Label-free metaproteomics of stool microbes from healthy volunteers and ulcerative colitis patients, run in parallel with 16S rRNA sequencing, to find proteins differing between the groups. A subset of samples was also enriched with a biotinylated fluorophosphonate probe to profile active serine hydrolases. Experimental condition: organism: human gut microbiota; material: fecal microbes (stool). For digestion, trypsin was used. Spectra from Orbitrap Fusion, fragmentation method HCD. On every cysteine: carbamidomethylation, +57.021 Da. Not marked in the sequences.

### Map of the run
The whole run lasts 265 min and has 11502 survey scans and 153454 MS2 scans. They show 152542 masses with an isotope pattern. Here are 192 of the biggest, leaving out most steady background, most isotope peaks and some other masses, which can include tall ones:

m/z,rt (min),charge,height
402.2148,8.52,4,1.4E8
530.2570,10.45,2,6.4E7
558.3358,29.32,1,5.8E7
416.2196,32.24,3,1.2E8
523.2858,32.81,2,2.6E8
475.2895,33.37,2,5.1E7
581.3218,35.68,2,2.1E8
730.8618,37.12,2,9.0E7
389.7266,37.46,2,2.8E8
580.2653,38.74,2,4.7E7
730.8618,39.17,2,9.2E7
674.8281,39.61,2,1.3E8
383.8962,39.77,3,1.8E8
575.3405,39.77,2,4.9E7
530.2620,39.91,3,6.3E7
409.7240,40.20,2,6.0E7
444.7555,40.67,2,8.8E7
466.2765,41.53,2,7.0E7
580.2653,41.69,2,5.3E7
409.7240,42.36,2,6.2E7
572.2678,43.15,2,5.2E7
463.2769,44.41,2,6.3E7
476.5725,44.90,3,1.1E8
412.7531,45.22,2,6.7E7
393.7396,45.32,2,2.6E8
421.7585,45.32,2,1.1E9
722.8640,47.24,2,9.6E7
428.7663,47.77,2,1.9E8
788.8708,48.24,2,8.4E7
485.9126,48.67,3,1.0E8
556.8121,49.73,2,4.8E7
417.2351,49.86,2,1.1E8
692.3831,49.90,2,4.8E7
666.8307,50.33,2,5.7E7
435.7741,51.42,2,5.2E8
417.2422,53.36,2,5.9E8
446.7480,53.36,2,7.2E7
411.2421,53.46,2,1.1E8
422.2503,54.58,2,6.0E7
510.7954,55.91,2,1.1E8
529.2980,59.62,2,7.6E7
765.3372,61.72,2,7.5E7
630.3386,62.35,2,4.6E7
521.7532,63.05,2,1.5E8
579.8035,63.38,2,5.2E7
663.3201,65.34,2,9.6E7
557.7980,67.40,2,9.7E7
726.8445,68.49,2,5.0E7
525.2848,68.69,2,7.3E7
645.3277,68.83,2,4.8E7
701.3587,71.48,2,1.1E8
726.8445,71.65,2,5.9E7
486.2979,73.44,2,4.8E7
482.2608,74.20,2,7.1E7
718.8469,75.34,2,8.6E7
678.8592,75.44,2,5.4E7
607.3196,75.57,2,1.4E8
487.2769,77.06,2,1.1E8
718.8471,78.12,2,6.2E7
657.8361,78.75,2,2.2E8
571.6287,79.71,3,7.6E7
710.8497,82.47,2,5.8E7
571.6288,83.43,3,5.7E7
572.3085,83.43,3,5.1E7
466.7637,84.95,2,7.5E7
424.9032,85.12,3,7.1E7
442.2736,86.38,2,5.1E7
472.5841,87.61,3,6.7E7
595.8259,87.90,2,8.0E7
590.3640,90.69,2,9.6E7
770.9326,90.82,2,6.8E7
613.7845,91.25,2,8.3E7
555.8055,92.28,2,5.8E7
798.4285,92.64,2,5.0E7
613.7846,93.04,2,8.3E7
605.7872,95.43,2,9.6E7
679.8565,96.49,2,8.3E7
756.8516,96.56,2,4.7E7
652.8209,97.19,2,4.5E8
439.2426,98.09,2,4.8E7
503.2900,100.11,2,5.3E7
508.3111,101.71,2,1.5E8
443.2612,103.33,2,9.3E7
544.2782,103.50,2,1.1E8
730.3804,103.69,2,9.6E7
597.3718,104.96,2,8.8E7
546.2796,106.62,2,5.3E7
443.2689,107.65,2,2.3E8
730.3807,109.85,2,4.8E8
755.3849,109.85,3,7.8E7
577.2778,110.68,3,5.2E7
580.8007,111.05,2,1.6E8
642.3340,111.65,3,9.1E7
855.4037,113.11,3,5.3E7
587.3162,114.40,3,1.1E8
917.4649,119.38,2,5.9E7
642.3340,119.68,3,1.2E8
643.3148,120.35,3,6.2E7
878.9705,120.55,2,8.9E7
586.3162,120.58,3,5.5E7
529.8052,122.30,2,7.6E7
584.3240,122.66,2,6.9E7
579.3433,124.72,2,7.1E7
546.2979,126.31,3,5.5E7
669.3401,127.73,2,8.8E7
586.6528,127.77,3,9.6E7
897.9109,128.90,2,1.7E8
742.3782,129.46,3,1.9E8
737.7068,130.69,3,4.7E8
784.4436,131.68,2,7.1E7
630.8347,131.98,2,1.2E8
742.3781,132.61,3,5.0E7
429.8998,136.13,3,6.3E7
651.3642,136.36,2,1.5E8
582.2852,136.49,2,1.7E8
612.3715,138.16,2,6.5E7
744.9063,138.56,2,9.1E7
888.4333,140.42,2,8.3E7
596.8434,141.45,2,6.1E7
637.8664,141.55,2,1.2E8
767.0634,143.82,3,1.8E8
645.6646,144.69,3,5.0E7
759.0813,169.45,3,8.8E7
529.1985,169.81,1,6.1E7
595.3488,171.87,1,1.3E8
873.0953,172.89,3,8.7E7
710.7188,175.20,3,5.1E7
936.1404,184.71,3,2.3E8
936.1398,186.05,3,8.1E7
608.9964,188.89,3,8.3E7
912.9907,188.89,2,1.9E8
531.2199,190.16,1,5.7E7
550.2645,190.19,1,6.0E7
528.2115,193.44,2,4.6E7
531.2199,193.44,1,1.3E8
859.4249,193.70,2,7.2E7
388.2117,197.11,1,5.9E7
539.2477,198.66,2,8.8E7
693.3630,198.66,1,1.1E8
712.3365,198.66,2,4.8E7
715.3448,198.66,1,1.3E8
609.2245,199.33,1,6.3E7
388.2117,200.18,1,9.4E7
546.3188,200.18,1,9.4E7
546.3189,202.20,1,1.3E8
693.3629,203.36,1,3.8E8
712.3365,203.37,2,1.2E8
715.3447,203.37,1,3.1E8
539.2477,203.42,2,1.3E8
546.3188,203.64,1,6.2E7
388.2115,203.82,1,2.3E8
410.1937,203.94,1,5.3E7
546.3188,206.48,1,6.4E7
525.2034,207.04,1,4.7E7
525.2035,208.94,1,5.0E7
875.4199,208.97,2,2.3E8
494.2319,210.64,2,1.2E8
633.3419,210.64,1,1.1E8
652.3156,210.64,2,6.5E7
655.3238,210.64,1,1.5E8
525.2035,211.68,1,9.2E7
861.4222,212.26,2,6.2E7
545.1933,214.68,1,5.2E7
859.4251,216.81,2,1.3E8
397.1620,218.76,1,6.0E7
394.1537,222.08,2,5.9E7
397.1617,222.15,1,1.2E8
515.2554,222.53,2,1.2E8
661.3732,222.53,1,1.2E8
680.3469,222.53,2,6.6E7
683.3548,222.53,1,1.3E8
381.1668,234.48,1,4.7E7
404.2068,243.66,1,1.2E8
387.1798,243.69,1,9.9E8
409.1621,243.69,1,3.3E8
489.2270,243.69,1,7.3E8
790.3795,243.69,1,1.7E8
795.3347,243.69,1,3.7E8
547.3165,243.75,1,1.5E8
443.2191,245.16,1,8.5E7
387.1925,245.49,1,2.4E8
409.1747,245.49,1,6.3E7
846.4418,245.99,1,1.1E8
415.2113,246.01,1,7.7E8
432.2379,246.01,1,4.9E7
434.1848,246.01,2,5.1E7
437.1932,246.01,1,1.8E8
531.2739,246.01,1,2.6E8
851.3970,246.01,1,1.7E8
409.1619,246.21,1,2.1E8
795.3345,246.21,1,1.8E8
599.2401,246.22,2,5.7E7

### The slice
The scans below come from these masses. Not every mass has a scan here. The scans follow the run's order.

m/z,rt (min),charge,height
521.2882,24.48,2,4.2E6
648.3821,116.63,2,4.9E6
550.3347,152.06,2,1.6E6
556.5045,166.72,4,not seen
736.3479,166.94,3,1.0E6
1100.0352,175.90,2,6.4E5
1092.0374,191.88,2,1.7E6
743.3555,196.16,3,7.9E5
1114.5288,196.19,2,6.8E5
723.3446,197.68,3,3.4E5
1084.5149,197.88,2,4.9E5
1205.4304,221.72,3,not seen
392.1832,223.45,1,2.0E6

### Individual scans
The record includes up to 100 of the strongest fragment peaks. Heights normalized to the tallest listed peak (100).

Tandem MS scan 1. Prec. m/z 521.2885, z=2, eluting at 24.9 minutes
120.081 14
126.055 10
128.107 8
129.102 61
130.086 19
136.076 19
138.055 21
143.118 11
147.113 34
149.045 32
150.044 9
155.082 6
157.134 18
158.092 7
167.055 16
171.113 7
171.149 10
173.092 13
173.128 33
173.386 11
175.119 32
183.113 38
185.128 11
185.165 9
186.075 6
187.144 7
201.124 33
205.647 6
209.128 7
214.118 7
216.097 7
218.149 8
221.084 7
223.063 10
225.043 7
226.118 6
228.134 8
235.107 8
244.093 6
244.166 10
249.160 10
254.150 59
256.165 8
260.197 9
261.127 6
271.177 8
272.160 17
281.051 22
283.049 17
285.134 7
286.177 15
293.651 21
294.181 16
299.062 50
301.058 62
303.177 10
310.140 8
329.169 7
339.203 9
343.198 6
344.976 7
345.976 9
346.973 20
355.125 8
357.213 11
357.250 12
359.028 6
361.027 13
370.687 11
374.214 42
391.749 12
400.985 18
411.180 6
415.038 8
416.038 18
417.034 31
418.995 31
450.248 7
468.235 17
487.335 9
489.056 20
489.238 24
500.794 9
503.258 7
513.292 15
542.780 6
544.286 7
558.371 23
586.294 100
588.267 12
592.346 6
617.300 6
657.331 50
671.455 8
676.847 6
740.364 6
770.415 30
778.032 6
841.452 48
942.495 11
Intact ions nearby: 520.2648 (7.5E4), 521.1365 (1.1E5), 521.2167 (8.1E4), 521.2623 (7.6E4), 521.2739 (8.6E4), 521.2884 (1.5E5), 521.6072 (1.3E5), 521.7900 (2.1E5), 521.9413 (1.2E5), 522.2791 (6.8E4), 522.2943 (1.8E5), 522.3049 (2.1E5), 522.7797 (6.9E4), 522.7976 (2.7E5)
Leading candidate: VTAIAPDAQR - very high
Ion assignments: y1 = 175.119; y2 = 303.177; y3 = 374.214; y4 = 489.238; y5 = 586.294; y5++ = 293.651; y6 = 657.331; y6++ = 329.169; y7 = 770.415; y8 = 841.452; y9 = 942.495; b2 = 201.124; b3 = 272.160; y1-NH3 = 158.092; y5-NH3++ = 285.134; b2-H2O = 183.113; b3-H2O = 254.150; a2 = 173.128; a3 = 244.166; int. AIA = 256.165; int. TAI = 286.177; int. TAIA = 357.213

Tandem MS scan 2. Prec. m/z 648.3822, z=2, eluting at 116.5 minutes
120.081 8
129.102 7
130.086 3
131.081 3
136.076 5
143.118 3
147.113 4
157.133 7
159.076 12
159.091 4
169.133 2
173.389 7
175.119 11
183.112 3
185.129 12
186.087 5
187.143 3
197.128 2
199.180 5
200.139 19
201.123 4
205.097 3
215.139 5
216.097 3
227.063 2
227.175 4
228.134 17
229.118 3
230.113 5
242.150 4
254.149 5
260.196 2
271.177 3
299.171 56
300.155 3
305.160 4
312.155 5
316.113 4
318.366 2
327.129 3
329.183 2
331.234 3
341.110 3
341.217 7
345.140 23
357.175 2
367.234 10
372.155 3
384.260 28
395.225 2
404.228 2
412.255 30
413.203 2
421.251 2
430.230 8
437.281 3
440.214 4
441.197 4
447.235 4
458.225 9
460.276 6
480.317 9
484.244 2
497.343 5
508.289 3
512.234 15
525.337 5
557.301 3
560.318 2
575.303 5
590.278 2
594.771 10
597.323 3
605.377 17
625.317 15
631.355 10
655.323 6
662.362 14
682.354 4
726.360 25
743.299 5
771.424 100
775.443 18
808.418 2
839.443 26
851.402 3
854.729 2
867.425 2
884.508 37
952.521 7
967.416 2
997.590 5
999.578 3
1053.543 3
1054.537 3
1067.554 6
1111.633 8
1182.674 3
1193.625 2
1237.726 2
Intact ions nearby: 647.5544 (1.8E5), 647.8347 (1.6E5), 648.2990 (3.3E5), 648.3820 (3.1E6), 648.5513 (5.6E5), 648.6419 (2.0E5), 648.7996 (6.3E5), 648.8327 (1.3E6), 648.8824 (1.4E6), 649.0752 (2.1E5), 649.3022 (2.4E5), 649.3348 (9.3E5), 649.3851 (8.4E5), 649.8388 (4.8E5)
Leading candidate: LANIIPVEDAIK - moderate; alternatively IANIIPVEDAIK - very low
Ion assignments (top candidate): y1 = 147.113; y2 = 260.196; y3 = 331.234; y5 = 575.303; y7 = 771.424; y8 = 884.508; y9 = 997.590; y10 = 1111.633; y11 = 1182.674; b2 = 185.129; b3 = 299.171; b4 = 412.255; b5 = 525.337; y1-H2O = 129.102; y1-NH3 = 130.086; b4-NH3 = 395.225; a2 = 157.133; a3 = 271.177; a4 = 384.260; a5 = 497.343; int. DAI = 300.155; int. EDA = 316.113; int. NII = 341.217; int. PVED = 441.197; int. PVEDA = 512.234; int. PVEDAI = 625.317
Likely also present: TGADIIAM[+15.9949]SFVR, charge 2, m/z 648.83; its peaks: b2 = 159.076; y1 = 175.119; b3 = 230.113; b4 = 345.140; b5 = 458.225; y4 = 508.289; y5 = 655.323; y6 = 726.360; y7 = 839.443; y8 = 952.521; y9 = 1067.554

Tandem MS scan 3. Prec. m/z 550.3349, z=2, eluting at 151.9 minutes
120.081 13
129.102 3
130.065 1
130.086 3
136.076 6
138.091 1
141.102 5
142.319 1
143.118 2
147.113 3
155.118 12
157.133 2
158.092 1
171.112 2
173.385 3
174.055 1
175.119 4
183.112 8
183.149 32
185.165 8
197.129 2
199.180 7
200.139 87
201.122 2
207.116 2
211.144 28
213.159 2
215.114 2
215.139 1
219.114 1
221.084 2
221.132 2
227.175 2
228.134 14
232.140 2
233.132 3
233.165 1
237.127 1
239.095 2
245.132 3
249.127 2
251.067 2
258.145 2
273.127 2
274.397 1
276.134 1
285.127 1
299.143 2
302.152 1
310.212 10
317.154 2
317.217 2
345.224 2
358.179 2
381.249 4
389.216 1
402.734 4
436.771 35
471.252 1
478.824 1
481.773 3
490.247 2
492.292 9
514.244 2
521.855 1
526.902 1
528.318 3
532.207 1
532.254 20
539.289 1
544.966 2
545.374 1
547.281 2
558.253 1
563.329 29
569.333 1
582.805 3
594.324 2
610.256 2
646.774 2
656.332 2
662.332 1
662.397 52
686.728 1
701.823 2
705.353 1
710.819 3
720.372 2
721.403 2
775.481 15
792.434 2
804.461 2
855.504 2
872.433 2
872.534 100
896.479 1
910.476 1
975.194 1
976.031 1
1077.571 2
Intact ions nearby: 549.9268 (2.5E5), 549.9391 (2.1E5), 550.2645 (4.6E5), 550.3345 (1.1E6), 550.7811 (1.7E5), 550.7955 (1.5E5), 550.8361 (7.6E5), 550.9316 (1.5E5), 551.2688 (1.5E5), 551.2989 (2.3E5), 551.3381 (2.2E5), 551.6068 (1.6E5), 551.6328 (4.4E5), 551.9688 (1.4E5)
Leading candidate: NIPLVAFIGR - very high
Ion assignments: y1 = 175.119; y2 = 232.140; y3 = 345.224; y4 = 492.292; y5 = 563.329; y6 = 662.397; y7 = 775.481; y8 = 872.534; y8++ = 436.771; b2 = 228.134; y1-NH3 = 158.092; y2-NH3 = 215.114; y8-NH3 = 855.504; a2 = 200.139; int. VA-CO = 143.118; int. VA = 171.112; int. IP-CO = 183.149; int. LV-CO = 185.165; int. IP = 211.144; int. LV = 213.159; int. AF = 219.114; int. PLV = 310.212; int. PLVA = 381.249; int. AFIG = 389.216; int. PLVAF = 528.318; imm F = 120.081

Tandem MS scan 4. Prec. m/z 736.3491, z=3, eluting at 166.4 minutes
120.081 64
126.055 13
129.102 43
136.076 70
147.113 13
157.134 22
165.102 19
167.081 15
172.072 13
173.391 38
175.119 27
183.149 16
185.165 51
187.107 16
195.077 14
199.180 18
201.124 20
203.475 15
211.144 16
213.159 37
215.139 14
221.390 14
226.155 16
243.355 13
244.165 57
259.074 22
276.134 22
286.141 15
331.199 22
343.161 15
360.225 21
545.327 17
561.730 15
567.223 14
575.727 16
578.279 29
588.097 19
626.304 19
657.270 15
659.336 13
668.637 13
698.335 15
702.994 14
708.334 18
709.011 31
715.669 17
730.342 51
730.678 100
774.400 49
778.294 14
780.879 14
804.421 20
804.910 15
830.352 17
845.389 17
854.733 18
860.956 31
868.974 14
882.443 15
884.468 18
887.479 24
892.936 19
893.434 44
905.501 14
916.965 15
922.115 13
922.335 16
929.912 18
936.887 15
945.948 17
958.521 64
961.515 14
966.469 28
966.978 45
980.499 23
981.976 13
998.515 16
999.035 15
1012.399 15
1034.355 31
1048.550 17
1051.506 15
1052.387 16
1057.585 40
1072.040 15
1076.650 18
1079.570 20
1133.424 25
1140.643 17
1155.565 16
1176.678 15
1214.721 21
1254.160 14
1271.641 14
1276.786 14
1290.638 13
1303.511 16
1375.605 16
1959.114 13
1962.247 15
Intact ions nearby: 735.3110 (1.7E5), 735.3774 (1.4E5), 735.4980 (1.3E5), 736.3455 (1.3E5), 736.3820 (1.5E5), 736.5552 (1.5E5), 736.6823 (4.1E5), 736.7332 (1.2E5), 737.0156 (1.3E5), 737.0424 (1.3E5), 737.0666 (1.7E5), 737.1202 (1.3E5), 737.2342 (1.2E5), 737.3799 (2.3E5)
Leading candidate: QM[+15.9949]FGAEGYEVVAINDLTSPK + a sodium ion in place of a proton (+21.982 Da) (site open) - high
Ion assignments: y1 = 147.113; y2 = 244.165; y3 = 331.199; y5 = 545.327; y7 = 774.400; y8 = 887.479; y9 = 958.521; y10 = 1057.585; y17++ = 892.936; y18++ = 966.469; b8 = 922.335; y1-H2O = 129.102; y2-H2O = 226.155; b2-NH3 = 259.074; b9-NH3 = 1034.355; b10-NH3 = 1133.424; b12-NH3 = 1303.511; parent-H2O+++ = 730.342; parent-NH3+++ = 730.678; int. FGA = 276.134; int. TSP = 286.141; int. IND = 343.161; imm F = 120.081; imm Y = 136.076; y18++ 13C = 966.978

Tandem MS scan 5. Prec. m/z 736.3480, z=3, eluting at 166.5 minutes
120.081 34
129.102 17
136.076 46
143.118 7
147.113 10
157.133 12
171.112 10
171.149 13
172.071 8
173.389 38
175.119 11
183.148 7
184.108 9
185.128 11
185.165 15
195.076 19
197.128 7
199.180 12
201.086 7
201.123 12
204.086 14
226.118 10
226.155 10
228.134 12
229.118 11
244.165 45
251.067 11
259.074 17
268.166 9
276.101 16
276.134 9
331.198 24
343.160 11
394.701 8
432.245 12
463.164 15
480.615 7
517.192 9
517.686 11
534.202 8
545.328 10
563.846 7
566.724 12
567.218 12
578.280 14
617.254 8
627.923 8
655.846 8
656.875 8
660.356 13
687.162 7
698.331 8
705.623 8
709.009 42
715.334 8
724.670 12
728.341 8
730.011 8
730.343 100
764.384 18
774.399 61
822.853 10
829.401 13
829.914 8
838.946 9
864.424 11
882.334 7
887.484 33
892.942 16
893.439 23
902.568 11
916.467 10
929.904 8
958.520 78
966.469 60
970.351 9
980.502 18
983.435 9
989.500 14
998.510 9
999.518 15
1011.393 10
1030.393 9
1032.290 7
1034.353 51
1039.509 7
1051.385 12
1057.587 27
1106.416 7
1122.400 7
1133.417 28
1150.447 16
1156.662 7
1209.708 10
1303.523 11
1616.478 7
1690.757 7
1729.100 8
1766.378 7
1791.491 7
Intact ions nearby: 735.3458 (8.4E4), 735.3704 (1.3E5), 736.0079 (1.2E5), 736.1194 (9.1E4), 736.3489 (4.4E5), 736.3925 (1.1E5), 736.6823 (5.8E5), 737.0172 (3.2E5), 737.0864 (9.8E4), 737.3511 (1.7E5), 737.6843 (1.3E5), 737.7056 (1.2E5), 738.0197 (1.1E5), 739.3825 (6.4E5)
The same precursor as scan 4 and at about the same time. A modification may sit on another residue here, which would move the fragments between the two sites. Shared peaks include that scan's y3, y5, y7, y8, y9, y10, y17++ and y18++.
Leading candidate: QM[+15.9949]FGAEGYEVVAINDLTSPK with a sodium ion in place of a proton (+21.982 Da) (unlocalised) - high
Ion assignments: y1 = 147.113; y2 = 244.165; y3 = 331.198; y4 = 432.245; y5 = 545.328; y6 = 660.356; y7 = 774.399; y8 = 887.484; y9 = 958.520; y10 = 1057.587; y11 = 1156.662; y14++ = 764.384; y16++ = 864.424; y17++ = 892.942; y18++ = 966.469; b2 = 276.101; b9 = 1051.385; b10 = 1150.447; y1-H2O = 129.102; y2-H2O = 226.155; b2-NH3 = 259.074; b4-NH3 = 463.164; b5-NH3 = 534.202; b9-NH3 = 1034.353; b10-NH3 = 1133.417; b12-NH3 = 1303.523; parent-H2O+++ = 730.343; int. VA-CO = 143.118; int. AI-CO = 157.133; int. VA = 171.112; int. AI = 185.128; int. AE = 201.086; int. DL-CO = 201.123; int. IN = 228.134; int. DL = 229.118; int. FGA = 276.134; int. IND = 343.160; imm F = 120.081; imm Y = 136.076; y17++ 13C = 893.439

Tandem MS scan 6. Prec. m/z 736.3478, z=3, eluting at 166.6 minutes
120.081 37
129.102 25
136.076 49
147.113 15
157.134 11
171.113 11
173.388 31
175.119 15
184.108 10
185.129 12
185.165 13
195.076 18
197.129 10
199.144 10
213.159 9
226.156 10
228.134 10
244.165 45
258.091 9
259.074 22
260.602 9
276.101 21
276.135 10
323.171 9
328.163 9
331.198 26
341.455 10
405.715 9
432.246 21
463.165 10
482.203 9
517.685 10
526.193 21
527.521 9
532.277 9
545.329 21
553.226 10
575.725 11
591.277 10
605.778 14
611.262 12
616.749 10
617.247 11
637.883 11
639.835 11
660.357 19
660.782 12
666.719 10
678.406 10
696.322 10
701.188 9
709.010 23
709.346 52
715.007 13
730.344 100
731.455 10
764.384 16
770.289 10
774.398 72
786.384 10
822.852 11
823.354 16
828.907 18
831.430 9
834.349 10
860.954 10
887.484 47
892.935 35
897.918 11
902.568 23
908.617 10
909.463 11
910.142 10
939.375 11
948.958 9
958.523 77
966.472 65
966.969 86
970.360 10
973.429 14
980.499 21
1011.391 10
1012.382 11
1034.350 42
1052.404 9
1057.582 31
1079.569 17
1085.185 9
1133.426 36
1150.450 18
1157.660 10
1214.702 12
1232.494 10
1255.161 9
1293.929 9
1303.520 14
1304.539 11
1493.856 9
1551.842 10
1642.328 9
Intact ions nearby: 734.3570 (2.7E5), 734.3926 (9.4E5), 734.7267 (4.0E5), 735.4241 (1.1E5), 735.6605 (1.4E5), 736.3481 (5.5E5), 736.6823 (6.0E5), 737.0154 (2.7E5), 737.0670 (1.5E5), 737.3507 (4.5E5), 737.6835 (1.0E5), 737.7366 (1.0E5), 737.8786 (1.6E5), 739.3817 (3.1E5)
The same precursor as scan 5 and at about the same time. Recurring here: that scan's y6, y7, y8, y9, y10, y14++, y17++ and y18++.
Leading candidate: QM[+15.9949]FGAEGYEVVAINDLTSPK, carrying a sodium ion in place of a proton (+21.982 Da) at an undetermined site - high
Ion assignments: y1 = 147.113; y2 = 244.165; y3 = 331.198; y4 = 432.246; y5 = 545.329; y6 = 660.357; y7 = 774.398; y8 = 887.484; y9 = 958.523; y10 = 1057.582; y14++ = 764.384; y15++ = 828.907; y17++ = 892.935; y18++ = 966.472; b2 = 276.101; b10 = 1150.450; y1-H2O = 129.102; y2-H2O = 226.156; b2-H2O = 258.091; b2-NH3 = 259.074; b4-NH3 = 463.165; b9-NH3 = 1034.350; b10-NH3 = 1133.426; b11-NH3 = 1232.494; b12-NH3 = 1303.520; parent-H2O+++ = 730.344; int. AI-CO = 157.134; int. VA = 171.113; int. AI = 185.129; int. VV = 199.144; int. IN = 228.134; int. FGA = 276.135; imm F = 120.081; imm Y = 136.076; y18++ 13C = 966.969

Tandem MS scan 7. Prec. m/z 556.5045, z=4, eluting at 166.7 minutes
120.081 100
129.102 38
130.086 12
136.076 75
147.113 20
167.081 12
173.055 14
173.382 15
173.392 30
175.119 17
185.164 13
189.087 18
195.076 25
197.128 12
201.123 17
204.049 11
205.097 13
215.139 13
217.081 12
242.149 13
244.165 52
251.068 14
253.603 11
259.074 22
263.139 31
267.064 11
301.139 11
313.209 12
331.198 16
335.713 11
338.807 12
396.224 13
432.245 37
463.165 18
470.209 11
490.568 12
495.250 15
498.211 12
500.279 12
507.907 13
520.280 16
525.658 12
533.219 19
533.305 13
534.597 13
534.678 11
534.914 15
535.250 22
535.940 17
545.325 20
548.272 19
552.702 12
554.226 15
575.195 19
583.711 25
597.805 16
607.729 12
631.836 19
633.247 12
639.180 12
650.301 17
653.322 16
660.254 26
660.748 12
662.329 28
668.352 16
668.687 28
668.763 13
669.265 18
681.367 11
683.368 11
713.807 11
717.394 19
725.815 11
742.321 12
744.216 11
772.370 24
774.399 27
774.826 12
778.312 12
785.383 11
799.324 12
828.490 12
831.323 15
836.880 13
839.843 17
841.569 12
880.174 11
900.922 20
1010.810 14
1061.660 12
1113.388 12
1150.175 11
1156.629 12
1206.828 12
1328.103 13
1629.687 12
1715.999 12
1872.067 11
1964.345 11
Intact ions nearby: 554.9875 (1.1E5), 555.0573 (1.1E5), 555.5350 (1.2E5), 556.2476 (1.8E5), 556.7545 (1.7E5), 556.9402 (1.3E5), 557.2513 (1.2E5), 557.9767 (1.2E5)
Leading candidate: unassigned

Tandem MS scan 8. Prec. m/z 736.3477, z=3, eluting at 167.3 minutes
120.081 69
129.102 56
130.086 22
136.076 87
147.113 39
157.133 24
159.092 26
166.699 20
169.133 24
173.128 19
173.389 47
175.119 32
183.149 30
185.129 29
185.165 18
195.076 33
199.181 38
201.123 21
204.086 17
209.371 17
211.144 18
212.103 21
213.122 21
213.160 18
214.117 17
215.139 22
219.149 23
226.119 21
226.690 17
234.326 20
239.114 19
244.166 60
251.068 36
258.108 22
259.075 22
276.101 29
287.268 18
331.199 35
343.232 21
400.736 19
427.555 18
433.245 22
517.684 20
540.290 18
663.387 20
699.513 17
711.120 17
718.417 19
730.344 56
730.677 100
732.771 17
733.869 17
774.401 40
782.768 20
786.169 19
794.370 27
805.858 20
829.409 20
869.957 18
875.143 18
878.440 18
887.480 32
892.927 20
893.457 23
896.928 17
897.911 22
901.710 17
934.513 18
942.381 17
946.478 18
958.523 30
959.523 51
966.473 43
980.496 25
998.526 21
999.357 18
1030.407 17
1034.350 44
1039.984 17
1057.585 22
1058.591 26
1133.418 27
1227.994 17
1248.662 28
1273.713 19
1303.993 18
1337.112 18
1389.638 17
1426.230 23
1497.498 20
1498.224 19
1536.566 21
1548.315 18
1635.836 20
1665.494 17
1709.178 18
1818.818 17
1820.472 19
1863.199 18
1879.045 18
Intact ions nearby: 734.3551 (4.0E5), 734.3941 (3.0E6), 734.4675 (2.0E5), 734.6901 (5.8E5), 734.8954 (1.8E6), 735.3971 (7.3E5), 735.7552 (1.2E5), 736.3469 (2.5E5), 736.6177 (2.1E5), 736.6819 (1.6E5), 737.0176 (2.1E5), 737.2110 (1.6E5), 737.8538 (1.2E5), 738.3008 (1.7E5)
Same precursor as scan 6. A modification may sit on another residue here, which would move the fragments between the two sites. Recurring here: that scan's y2, y3, y7, y8, y9, y10, y17++ and y18++.
Leading candidate: QM[+15.9949]FGAEGYEVVAINDLTSPK with a sodium ion in place of a proton (+21.982 Da); the site is not settled - high
Ion assignments: y1 = 147.113; y2 = 244.166; y3 = 331.199; y7 = 774.401; y8 = 887.480; y9 = 958.523; y10 = 1057.585; y17++ = 892.927; y18++ = 966.473; y19++ = 1039.984; b2 = 276.101; y1-H2O = 129.102; y1-NH3 = 130.086; b2-CH4SO = 212.103; b2-NH3 = 259.075; b9-NH3 = 1034.350; b10-NH3 = 1133.418; parent-H2O+++ = 730.344; parent-NH3+++ = 730.677; imm F = 120.081; imm Y = 136.076; y10 13C = 1058.591

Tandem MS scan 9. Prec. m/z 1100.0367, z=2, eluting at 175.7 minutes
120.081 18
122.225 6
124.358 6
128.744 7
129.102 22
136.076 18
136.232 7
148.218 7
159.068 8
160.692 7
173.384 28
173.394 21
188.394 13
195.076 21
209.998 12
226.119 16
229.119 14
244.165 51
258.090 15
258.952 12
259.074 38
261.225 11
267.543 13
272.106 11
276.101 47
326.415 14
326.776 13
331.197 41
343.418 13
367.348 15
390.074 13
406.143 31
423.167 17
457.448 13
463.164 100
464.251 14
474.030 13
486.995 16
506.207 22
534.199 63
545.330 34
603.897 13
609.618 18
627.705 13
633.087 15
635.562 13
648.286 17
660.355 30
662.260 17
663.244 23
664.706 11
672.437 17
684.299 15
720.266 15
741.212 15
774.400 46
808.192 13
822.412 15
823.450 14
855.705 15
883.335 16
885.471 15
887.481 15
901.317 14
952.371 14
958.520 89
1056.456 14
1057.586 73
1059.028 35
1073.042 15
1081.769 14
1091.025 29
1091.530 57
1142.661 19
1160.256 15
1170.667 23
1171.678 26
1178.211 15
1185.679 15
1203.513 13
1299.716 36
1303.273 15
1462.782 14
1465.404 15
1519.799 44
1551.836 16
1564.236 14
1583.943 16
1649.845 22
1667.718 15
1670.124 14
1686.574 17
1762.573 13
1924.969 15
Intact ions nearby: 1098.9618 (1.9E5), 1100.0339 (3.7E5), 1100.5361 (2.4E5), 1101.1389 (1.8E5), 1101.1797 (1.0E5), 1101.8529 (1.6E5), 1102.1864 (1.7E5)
Against scan 8, this peptide measures about 7.96 Da lighter. Shared peaks include scan 8's b2, y2, y3, y7, y8, y9 and y10.
Leading candidate: QM[+15.9949]FGAEGYE[+14.0157]VVAINDLTSPK - low
Ion assignments: y2 = 244.165; y3 = 331.197; y5 = 545.330; y6 = 660.355; y7 = 774.400; y8 = 887.481; y9 = 958.520; y10 = 1057.586; y12 = 1299.716; y13 = 1462.782; y14 = 1519.799; b2 = 276.101; b3 = 423.167; y1-H2O = 129.102; b2-H2O = 258.090; b2-NH3 = 259.074; b3-NH3 = 406.143; b4-NH3 = 463.164; b5-NH3 = 534.199; b6-H2O = 662.260; b6-NH3 = 663.244; b7-NH3 = 720.266; b8-NH3 = 883.335; parent-H2O++ = 1091.025; parent-NH3++ = 1091.530; int. DL = 229.119; imm F = 120.081; imm Y = 136.076

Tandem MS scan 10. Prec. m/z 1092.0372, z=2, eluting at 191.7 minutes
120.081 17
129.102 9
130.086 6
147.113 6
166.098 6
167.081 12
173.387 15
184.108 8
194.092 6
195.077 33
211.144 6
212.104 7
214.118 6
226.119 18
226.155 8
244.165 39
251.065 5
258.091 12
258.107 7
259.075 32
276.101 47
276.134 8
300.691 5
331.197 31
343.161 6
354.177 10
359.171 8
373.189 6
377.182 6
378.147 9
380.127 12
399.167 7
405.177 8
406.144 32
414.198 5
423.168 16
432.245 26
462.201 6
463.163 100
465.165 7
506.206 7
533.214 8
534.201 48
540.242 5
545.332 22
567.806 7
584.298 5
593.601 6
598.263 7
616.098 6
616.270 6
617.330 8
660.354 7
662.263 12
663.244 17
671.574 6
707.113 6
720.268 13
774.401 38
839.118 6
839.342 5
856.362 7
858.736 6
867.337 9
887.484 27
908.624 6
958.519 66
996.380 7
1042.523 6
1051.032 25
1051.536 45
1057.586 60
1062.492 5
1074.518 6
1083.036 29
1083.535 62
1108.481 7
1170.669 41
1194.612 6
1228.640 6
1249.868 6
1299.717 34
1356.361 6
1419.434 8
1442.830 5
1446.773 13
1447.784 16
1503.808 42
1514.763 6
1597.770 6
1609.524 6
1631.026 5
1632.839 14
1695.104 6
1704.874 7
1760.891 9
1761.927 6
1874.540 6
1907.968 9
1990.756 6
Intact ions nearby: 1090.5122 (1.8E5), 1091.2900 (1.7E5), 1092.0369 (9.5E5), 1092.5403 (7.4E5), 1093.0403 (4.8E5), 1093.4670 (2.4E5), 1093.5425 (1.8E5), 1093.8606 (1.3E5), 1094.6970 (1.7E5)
Leading candidate: unknown

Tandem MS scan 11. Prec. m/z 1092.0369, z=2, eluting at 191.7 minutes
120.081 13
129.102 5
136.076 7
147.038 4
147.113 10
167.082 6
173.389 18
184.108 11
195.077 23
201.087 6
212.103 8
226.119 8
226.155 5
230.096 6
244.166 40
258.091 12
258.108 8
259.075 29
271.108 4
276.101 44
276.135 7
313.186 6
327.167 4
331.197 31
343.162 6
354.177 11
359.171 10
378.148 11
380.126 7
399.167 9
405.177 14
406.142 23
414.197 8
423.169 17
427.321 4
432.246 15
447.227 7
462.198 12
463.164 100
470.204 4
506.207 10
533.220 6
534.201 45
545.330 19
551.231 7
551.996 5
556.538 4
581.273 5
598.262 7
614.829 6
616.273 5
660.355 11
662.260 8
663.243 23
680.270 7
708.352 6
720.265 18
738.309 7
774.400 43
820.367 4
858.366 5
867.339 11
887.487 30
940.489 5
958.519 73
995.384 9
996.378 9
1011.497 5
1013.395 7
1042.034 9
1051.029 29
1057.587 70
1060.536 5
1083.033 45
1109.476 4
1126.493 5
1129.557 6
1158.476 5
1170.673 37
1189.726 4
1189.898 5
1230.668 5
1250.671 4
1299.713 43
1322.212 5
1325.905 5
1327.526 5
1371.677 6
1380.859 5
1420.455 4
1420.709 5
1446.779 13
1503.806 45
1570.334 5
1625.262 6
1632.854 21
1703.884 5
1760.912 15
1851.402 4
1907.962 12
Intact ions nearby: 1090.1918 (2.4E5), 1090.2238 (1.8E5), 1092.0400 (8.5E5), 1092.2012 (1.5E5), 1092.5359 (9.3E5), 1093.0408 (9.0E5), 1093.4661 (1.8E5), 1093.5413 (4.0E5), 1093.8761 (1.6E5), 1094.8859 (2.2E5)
Leading candidate: unidentified

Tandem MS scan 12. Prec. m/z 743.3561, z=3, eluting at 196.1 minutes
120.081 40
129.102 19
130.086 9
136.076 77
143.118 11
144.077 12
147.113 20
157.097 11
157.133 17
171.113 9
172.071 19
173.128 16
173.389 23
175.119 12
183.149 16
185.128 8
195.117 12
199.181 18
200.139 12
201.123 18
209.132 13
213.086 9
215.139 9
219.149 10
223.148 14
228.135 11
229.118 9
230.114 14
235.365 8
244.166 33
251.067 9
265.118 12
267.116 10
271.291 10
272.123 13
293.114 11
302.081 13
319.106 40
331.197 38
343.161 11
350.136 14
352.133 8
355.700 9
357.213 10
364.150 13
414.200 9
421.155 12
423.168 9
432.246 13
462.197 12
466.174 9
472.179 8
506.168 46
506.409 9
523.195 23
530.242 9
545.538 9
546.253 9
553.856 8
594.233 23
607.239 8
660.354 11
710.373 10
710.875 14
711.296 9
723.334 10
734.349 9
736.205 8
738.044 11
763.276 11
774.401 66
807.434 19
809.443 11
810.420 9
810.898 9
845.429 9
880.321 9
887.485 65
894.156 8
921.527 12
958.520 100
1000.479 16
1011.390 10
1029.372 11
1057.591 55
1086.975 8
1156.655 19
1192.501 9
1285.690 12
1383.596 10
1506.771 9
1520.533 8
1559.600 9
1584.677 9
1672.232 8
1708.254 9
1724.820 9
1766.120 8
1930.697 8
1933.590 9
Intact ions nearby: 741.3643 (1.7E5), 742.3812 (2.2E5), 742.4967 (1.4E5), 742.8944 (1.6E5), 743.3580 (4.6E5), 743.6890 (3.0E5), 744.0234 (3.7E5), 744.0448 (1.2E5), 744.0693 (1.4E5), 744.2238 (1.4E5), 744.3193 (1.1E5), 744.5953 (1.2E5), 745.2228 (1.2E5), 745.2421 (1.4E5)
Compared with scan 4, this peptide measures about 21.02 Da heavier. Recurring here: that scan's y1, y2, y3, y7, y8, y9 and y10.
Leading candidate: [+43.0058]-QM[+15.9949]FGAEGYEVVAINDLTSPK - high
Ion assignments: y1 = 147.113; y2 = 244.166; y3 = 331.197; y4 = 432.246; y6 = 660.354; y7 = 774.401; y8 = 887.485; y9 = 958.520; y10 = 1057.591; y11 = 1156.655; y12 = 1285.690; b1 = 172.071; b2 = 319.106; b3 = 466.174; b4 = 523.195; b5 = 594.233; y1-H2O = 129.102; y1-NH3 = 130.086; y3-H2O++ = 157.097; b2-NH3 = 302.081; b4-NH3 = 506.168; b7-NH3 = 763.276; a1 = 144.077; int. VA-CO = 143.118; int. AI-CO = 157.133; int. VA = 171.113; int. AI = 185.128; int. IN-CO = 200.139; int. EV-CO = 201.123; int. LT = 215.139; int. IN = 228.135; int. EV = 229.118; int. YE-CO = 265.118; int. YE = 293.114; int. IND = 343.161; int. EGY = 350.136; int. M[+15.9949]FG = 352.133; int. AIND = 414.200; int. M[+15.9949]FGA = 423.168; imm F = 120.081; imm Y = 136.076

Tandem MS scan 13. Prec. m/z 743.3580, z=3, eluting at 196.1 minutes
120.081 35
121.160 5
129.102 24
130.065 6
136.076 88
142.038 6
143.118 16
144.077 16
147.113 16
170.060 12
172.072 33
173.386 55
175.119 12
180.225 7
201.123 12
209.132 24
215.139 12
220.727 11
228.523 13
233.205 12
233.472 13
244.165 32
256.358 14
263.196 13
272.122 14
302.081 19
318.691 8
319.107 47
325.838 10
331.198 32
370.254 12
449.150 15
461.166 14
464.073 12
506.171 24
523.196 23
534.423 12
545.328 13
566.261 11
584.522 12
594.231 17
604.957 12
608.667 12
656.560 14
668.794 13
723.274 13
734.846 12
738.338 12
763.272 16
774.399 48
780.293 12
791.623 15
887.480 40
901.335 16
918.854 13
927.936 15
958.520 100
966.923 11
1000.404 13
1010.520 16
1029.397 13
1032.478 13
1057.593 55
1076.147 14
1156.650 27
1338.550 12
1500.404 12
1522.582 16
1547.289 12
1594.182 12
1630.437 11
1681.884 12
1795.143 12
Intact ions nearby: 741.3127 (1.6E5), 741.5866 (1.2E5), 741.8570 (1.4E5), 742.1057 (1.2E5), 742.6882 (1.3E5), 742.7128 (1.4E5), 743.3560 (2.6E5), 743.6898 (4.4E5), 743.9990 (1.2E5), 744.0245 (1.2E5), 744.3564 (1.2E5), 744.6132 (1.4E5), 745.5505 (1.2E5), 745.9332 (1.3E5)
Same precursor as scan 12 and at about the same time. Shared peaks include scan 12's y1, y2, y3, y7, y8, y9, y10 and y11.
Leading candidate: [+43.0058]-QM[+15.9949]FGAEGYEVVAINDLTSPK - high
Ion assignments: y1 = 147.113; y2 = 244.165; y3 = 331.198; y5 = 545.328; y7 = 774.399; y8 = 887.480; y9 = 958.520; y10 = 1057.593; y11 = 1156.650; b1 = 172.072; b2 = 319.107; b4 = 523.196; b5 = 594.231; b6 = 723.274; b7 = 780.293; y1-H2O = 129.102; b2-NH3 = 302.081; b3-NH3 = 449.150; b4-NH3 = 506.171; b7-NH3 = 763.272; a1 = 144.077; int. LT = 215.139; imm F = 120.081; imm Y = 136.076

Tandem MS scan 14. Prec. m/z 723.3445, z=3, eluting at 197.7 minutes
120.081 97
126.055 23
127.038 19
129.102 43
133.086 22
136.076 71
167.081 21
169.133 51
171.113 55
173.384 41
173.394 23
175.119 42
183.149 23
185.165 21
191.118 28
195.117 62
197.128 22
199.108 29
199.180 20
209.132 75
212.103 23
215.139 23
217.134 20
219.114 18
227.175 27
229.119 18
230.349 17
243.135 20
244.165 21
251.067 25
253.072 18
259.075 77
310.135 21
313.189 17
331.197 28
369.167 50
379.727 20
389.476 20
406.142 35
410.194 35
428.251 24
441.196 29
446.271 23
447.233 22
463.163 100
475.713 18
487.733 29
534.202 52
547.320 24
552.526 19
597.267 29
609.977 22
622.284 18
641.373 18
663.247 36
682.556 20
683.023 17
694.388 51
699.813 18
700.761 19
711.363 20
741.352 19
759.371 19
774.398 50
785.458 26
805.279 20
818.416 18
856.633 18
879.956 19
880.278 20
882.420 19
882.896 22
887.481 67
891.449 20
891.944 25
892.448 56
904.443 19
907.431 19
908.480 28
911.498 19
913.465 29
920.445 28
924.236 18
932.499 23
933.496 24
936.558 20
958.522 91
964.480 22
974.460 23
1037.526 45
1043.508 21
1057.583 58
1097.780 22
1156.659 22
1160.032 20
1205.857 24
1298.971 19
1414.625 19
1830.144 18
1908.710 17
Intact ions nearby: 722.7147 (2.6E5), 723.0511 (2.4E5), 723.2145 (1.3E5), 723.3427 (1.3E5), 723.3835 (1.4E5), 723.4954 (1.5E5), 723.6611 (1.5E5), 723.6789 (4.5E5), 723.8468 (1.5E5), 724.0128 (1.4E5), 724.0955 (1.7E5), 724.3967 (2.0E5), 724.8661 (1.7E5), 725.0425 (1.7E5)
Relative to scan 8, this peptide measures about 39.01 Da lighter. The peaks in common include that scan's y2, y3, y7, y8, y9 and y10.
Leading candidate: [-17.0265]-QM[+15.9949]FGAEGYEVVAINDLTSPK - very high
Ion assignments: y2 = 244.165; y3 = 331.197; y7 = 774.398; y8 = 887.481; y9 = 958.522; y10 = 1057.583; y11 = 1156.659; b2 = 259.075; b3 = 406.142; b4 = 463.163; b5 = 534.202; b6 = 663.247; y1-H2O = 129.102; y3-H2O = 313.189; imm F = 120.081; imm Y = 136.076

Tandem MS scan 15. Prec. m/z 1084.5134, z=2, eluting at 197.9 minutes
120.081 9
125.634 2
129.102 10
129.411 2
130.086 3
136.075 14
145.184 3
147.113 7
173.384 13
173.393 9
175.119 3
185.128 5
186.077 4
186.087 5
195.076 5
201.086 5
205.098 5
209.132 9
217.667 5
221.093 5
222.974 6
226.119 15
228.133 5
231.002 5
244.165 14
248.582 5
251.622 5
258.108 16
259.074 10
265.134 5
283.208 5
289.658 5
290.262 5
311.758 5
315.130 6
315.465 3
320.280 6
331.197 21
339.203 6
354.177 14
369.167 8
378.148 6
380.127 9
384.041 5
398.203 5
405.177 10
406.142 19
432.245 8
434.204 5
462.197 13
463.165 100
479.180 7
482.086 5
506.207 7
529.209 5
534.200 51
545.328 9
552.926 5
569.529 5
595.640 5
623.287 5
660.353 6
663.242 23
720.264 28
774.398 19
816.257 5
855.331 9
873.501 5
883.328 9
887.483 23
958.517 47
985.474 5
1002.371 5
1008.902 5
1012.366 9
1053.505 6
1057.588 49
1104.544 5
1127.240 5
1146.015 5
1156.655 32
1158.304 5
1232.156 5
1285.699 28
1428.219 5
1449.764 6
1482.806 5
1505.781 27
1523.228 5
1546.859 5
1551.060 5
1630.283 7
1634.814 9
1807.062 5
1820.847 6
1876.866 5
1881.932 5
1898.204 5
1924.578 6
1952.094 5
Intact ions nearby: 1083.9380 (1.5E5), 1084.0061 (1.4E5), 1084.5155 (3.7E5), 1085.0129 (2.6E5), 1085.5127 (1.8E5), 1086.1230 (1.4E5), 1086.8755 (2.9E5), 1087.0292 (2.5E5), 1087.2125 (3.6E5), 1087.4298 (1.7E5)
The same neutral mass as scan 14, in a different charge state and at about the same time. The peaks in common include scan 14's b6, y2, y3, y7, y8, y9, y10 and y11.
Leading candidate: [-17.0265]-QM[+15.9949]FGAEGYEVVAINDLTSPK - very high
Ion assignments: y1 = 147.113; y2 = 244.165; y3 = 331.197; y4 = 432.245; y5 = 545.328; y6 = 660.353; y7 = 774.398; y8 = 887.483; y9 = 958.517; y10 = 1057.588; y11 = 1156.655; y12 = 1285.699; y14 = 1505.781; y15 = 1634.814; b2 = 259.074; b3 = 406.142; b4 = 463.165; b5 = 534.200; b6 = 663.242; b7 = 720.264; b8 = 883.328; b9 = 1012.366; y1-H2O = 129.102; y1-NH3 = 130.086; b2-CH4SO = 195.076; a3 = 378.148; a5 = 506.207; a8 = 855.331; int. AI = 185.128; int. AE = 201.086; int. FG = 205.098; int. GY = 221.093; int. IN = 228.133; int. GAE = 258.108; int. GAEG = 315.130; int. FGAE = 405.177; int. EGYE = 479.180; imm F = 120.081; imm Y = 136.075

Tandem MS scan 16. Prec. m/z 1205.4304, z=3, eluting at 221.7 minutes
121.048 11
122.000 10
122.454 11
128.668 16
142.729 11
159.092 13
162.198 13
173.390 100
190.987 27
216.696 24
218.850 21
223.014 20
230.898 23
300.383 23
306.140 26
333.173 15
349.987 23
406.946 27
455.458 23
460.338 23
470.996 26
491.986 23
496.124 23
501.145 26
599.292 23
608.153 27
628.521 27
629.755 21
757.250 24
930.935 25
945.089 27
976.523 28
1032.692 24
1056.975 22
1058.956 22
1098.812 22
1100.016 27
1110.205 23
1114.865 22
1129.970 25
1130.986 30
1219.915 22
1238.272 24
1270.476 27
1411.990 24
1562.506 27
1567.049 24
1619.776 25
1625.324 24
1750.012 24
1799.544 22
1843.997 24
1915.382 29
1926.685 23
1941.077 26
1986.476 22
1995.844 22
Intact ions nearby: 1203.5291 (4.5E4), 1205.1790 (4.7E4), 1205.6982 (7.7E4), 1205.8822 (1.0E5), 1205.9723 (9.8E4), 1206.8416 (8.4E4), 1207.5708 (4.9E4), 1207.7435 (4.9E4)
Leading candidate: no confident match

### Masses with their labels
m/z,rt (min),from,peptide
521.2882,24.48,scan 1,VTAIAPDAQR
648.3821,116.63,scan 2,LANIIPVEDAIK (I or L uncertain)
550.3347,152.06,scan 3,NIPLVAFIGR
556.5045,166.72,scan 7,no label
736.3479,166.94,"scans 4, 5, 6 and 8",QM[+15.9949]FGAEGYEVVAINDLTSPK with a sodium ion in place of a proton (+21.982 Da); the site is not settled
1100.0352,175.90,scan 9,QM[+15.9949]FGAEGYE[+14.0157]VVAINDLTSPK (uncertain)
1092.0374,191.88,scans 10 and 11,no label
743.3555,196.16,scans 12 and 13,[+43.0058]-QM[+15.9949]FGAEGYEVVAINDLTSPK
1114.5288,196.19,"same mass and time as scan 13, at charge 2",[+43.0058]-QM[+15.9949]FGAEGYEVVAINDLTSPK
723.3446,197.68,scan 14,[-17.0265]-QM[+15.9949]FGAEGYEVVAINDLTSPK
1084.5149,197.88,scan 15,[-17.0265]-QM[+15.9949]FGAEGYEVVAINDLTSPK
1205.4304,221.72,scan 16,no label
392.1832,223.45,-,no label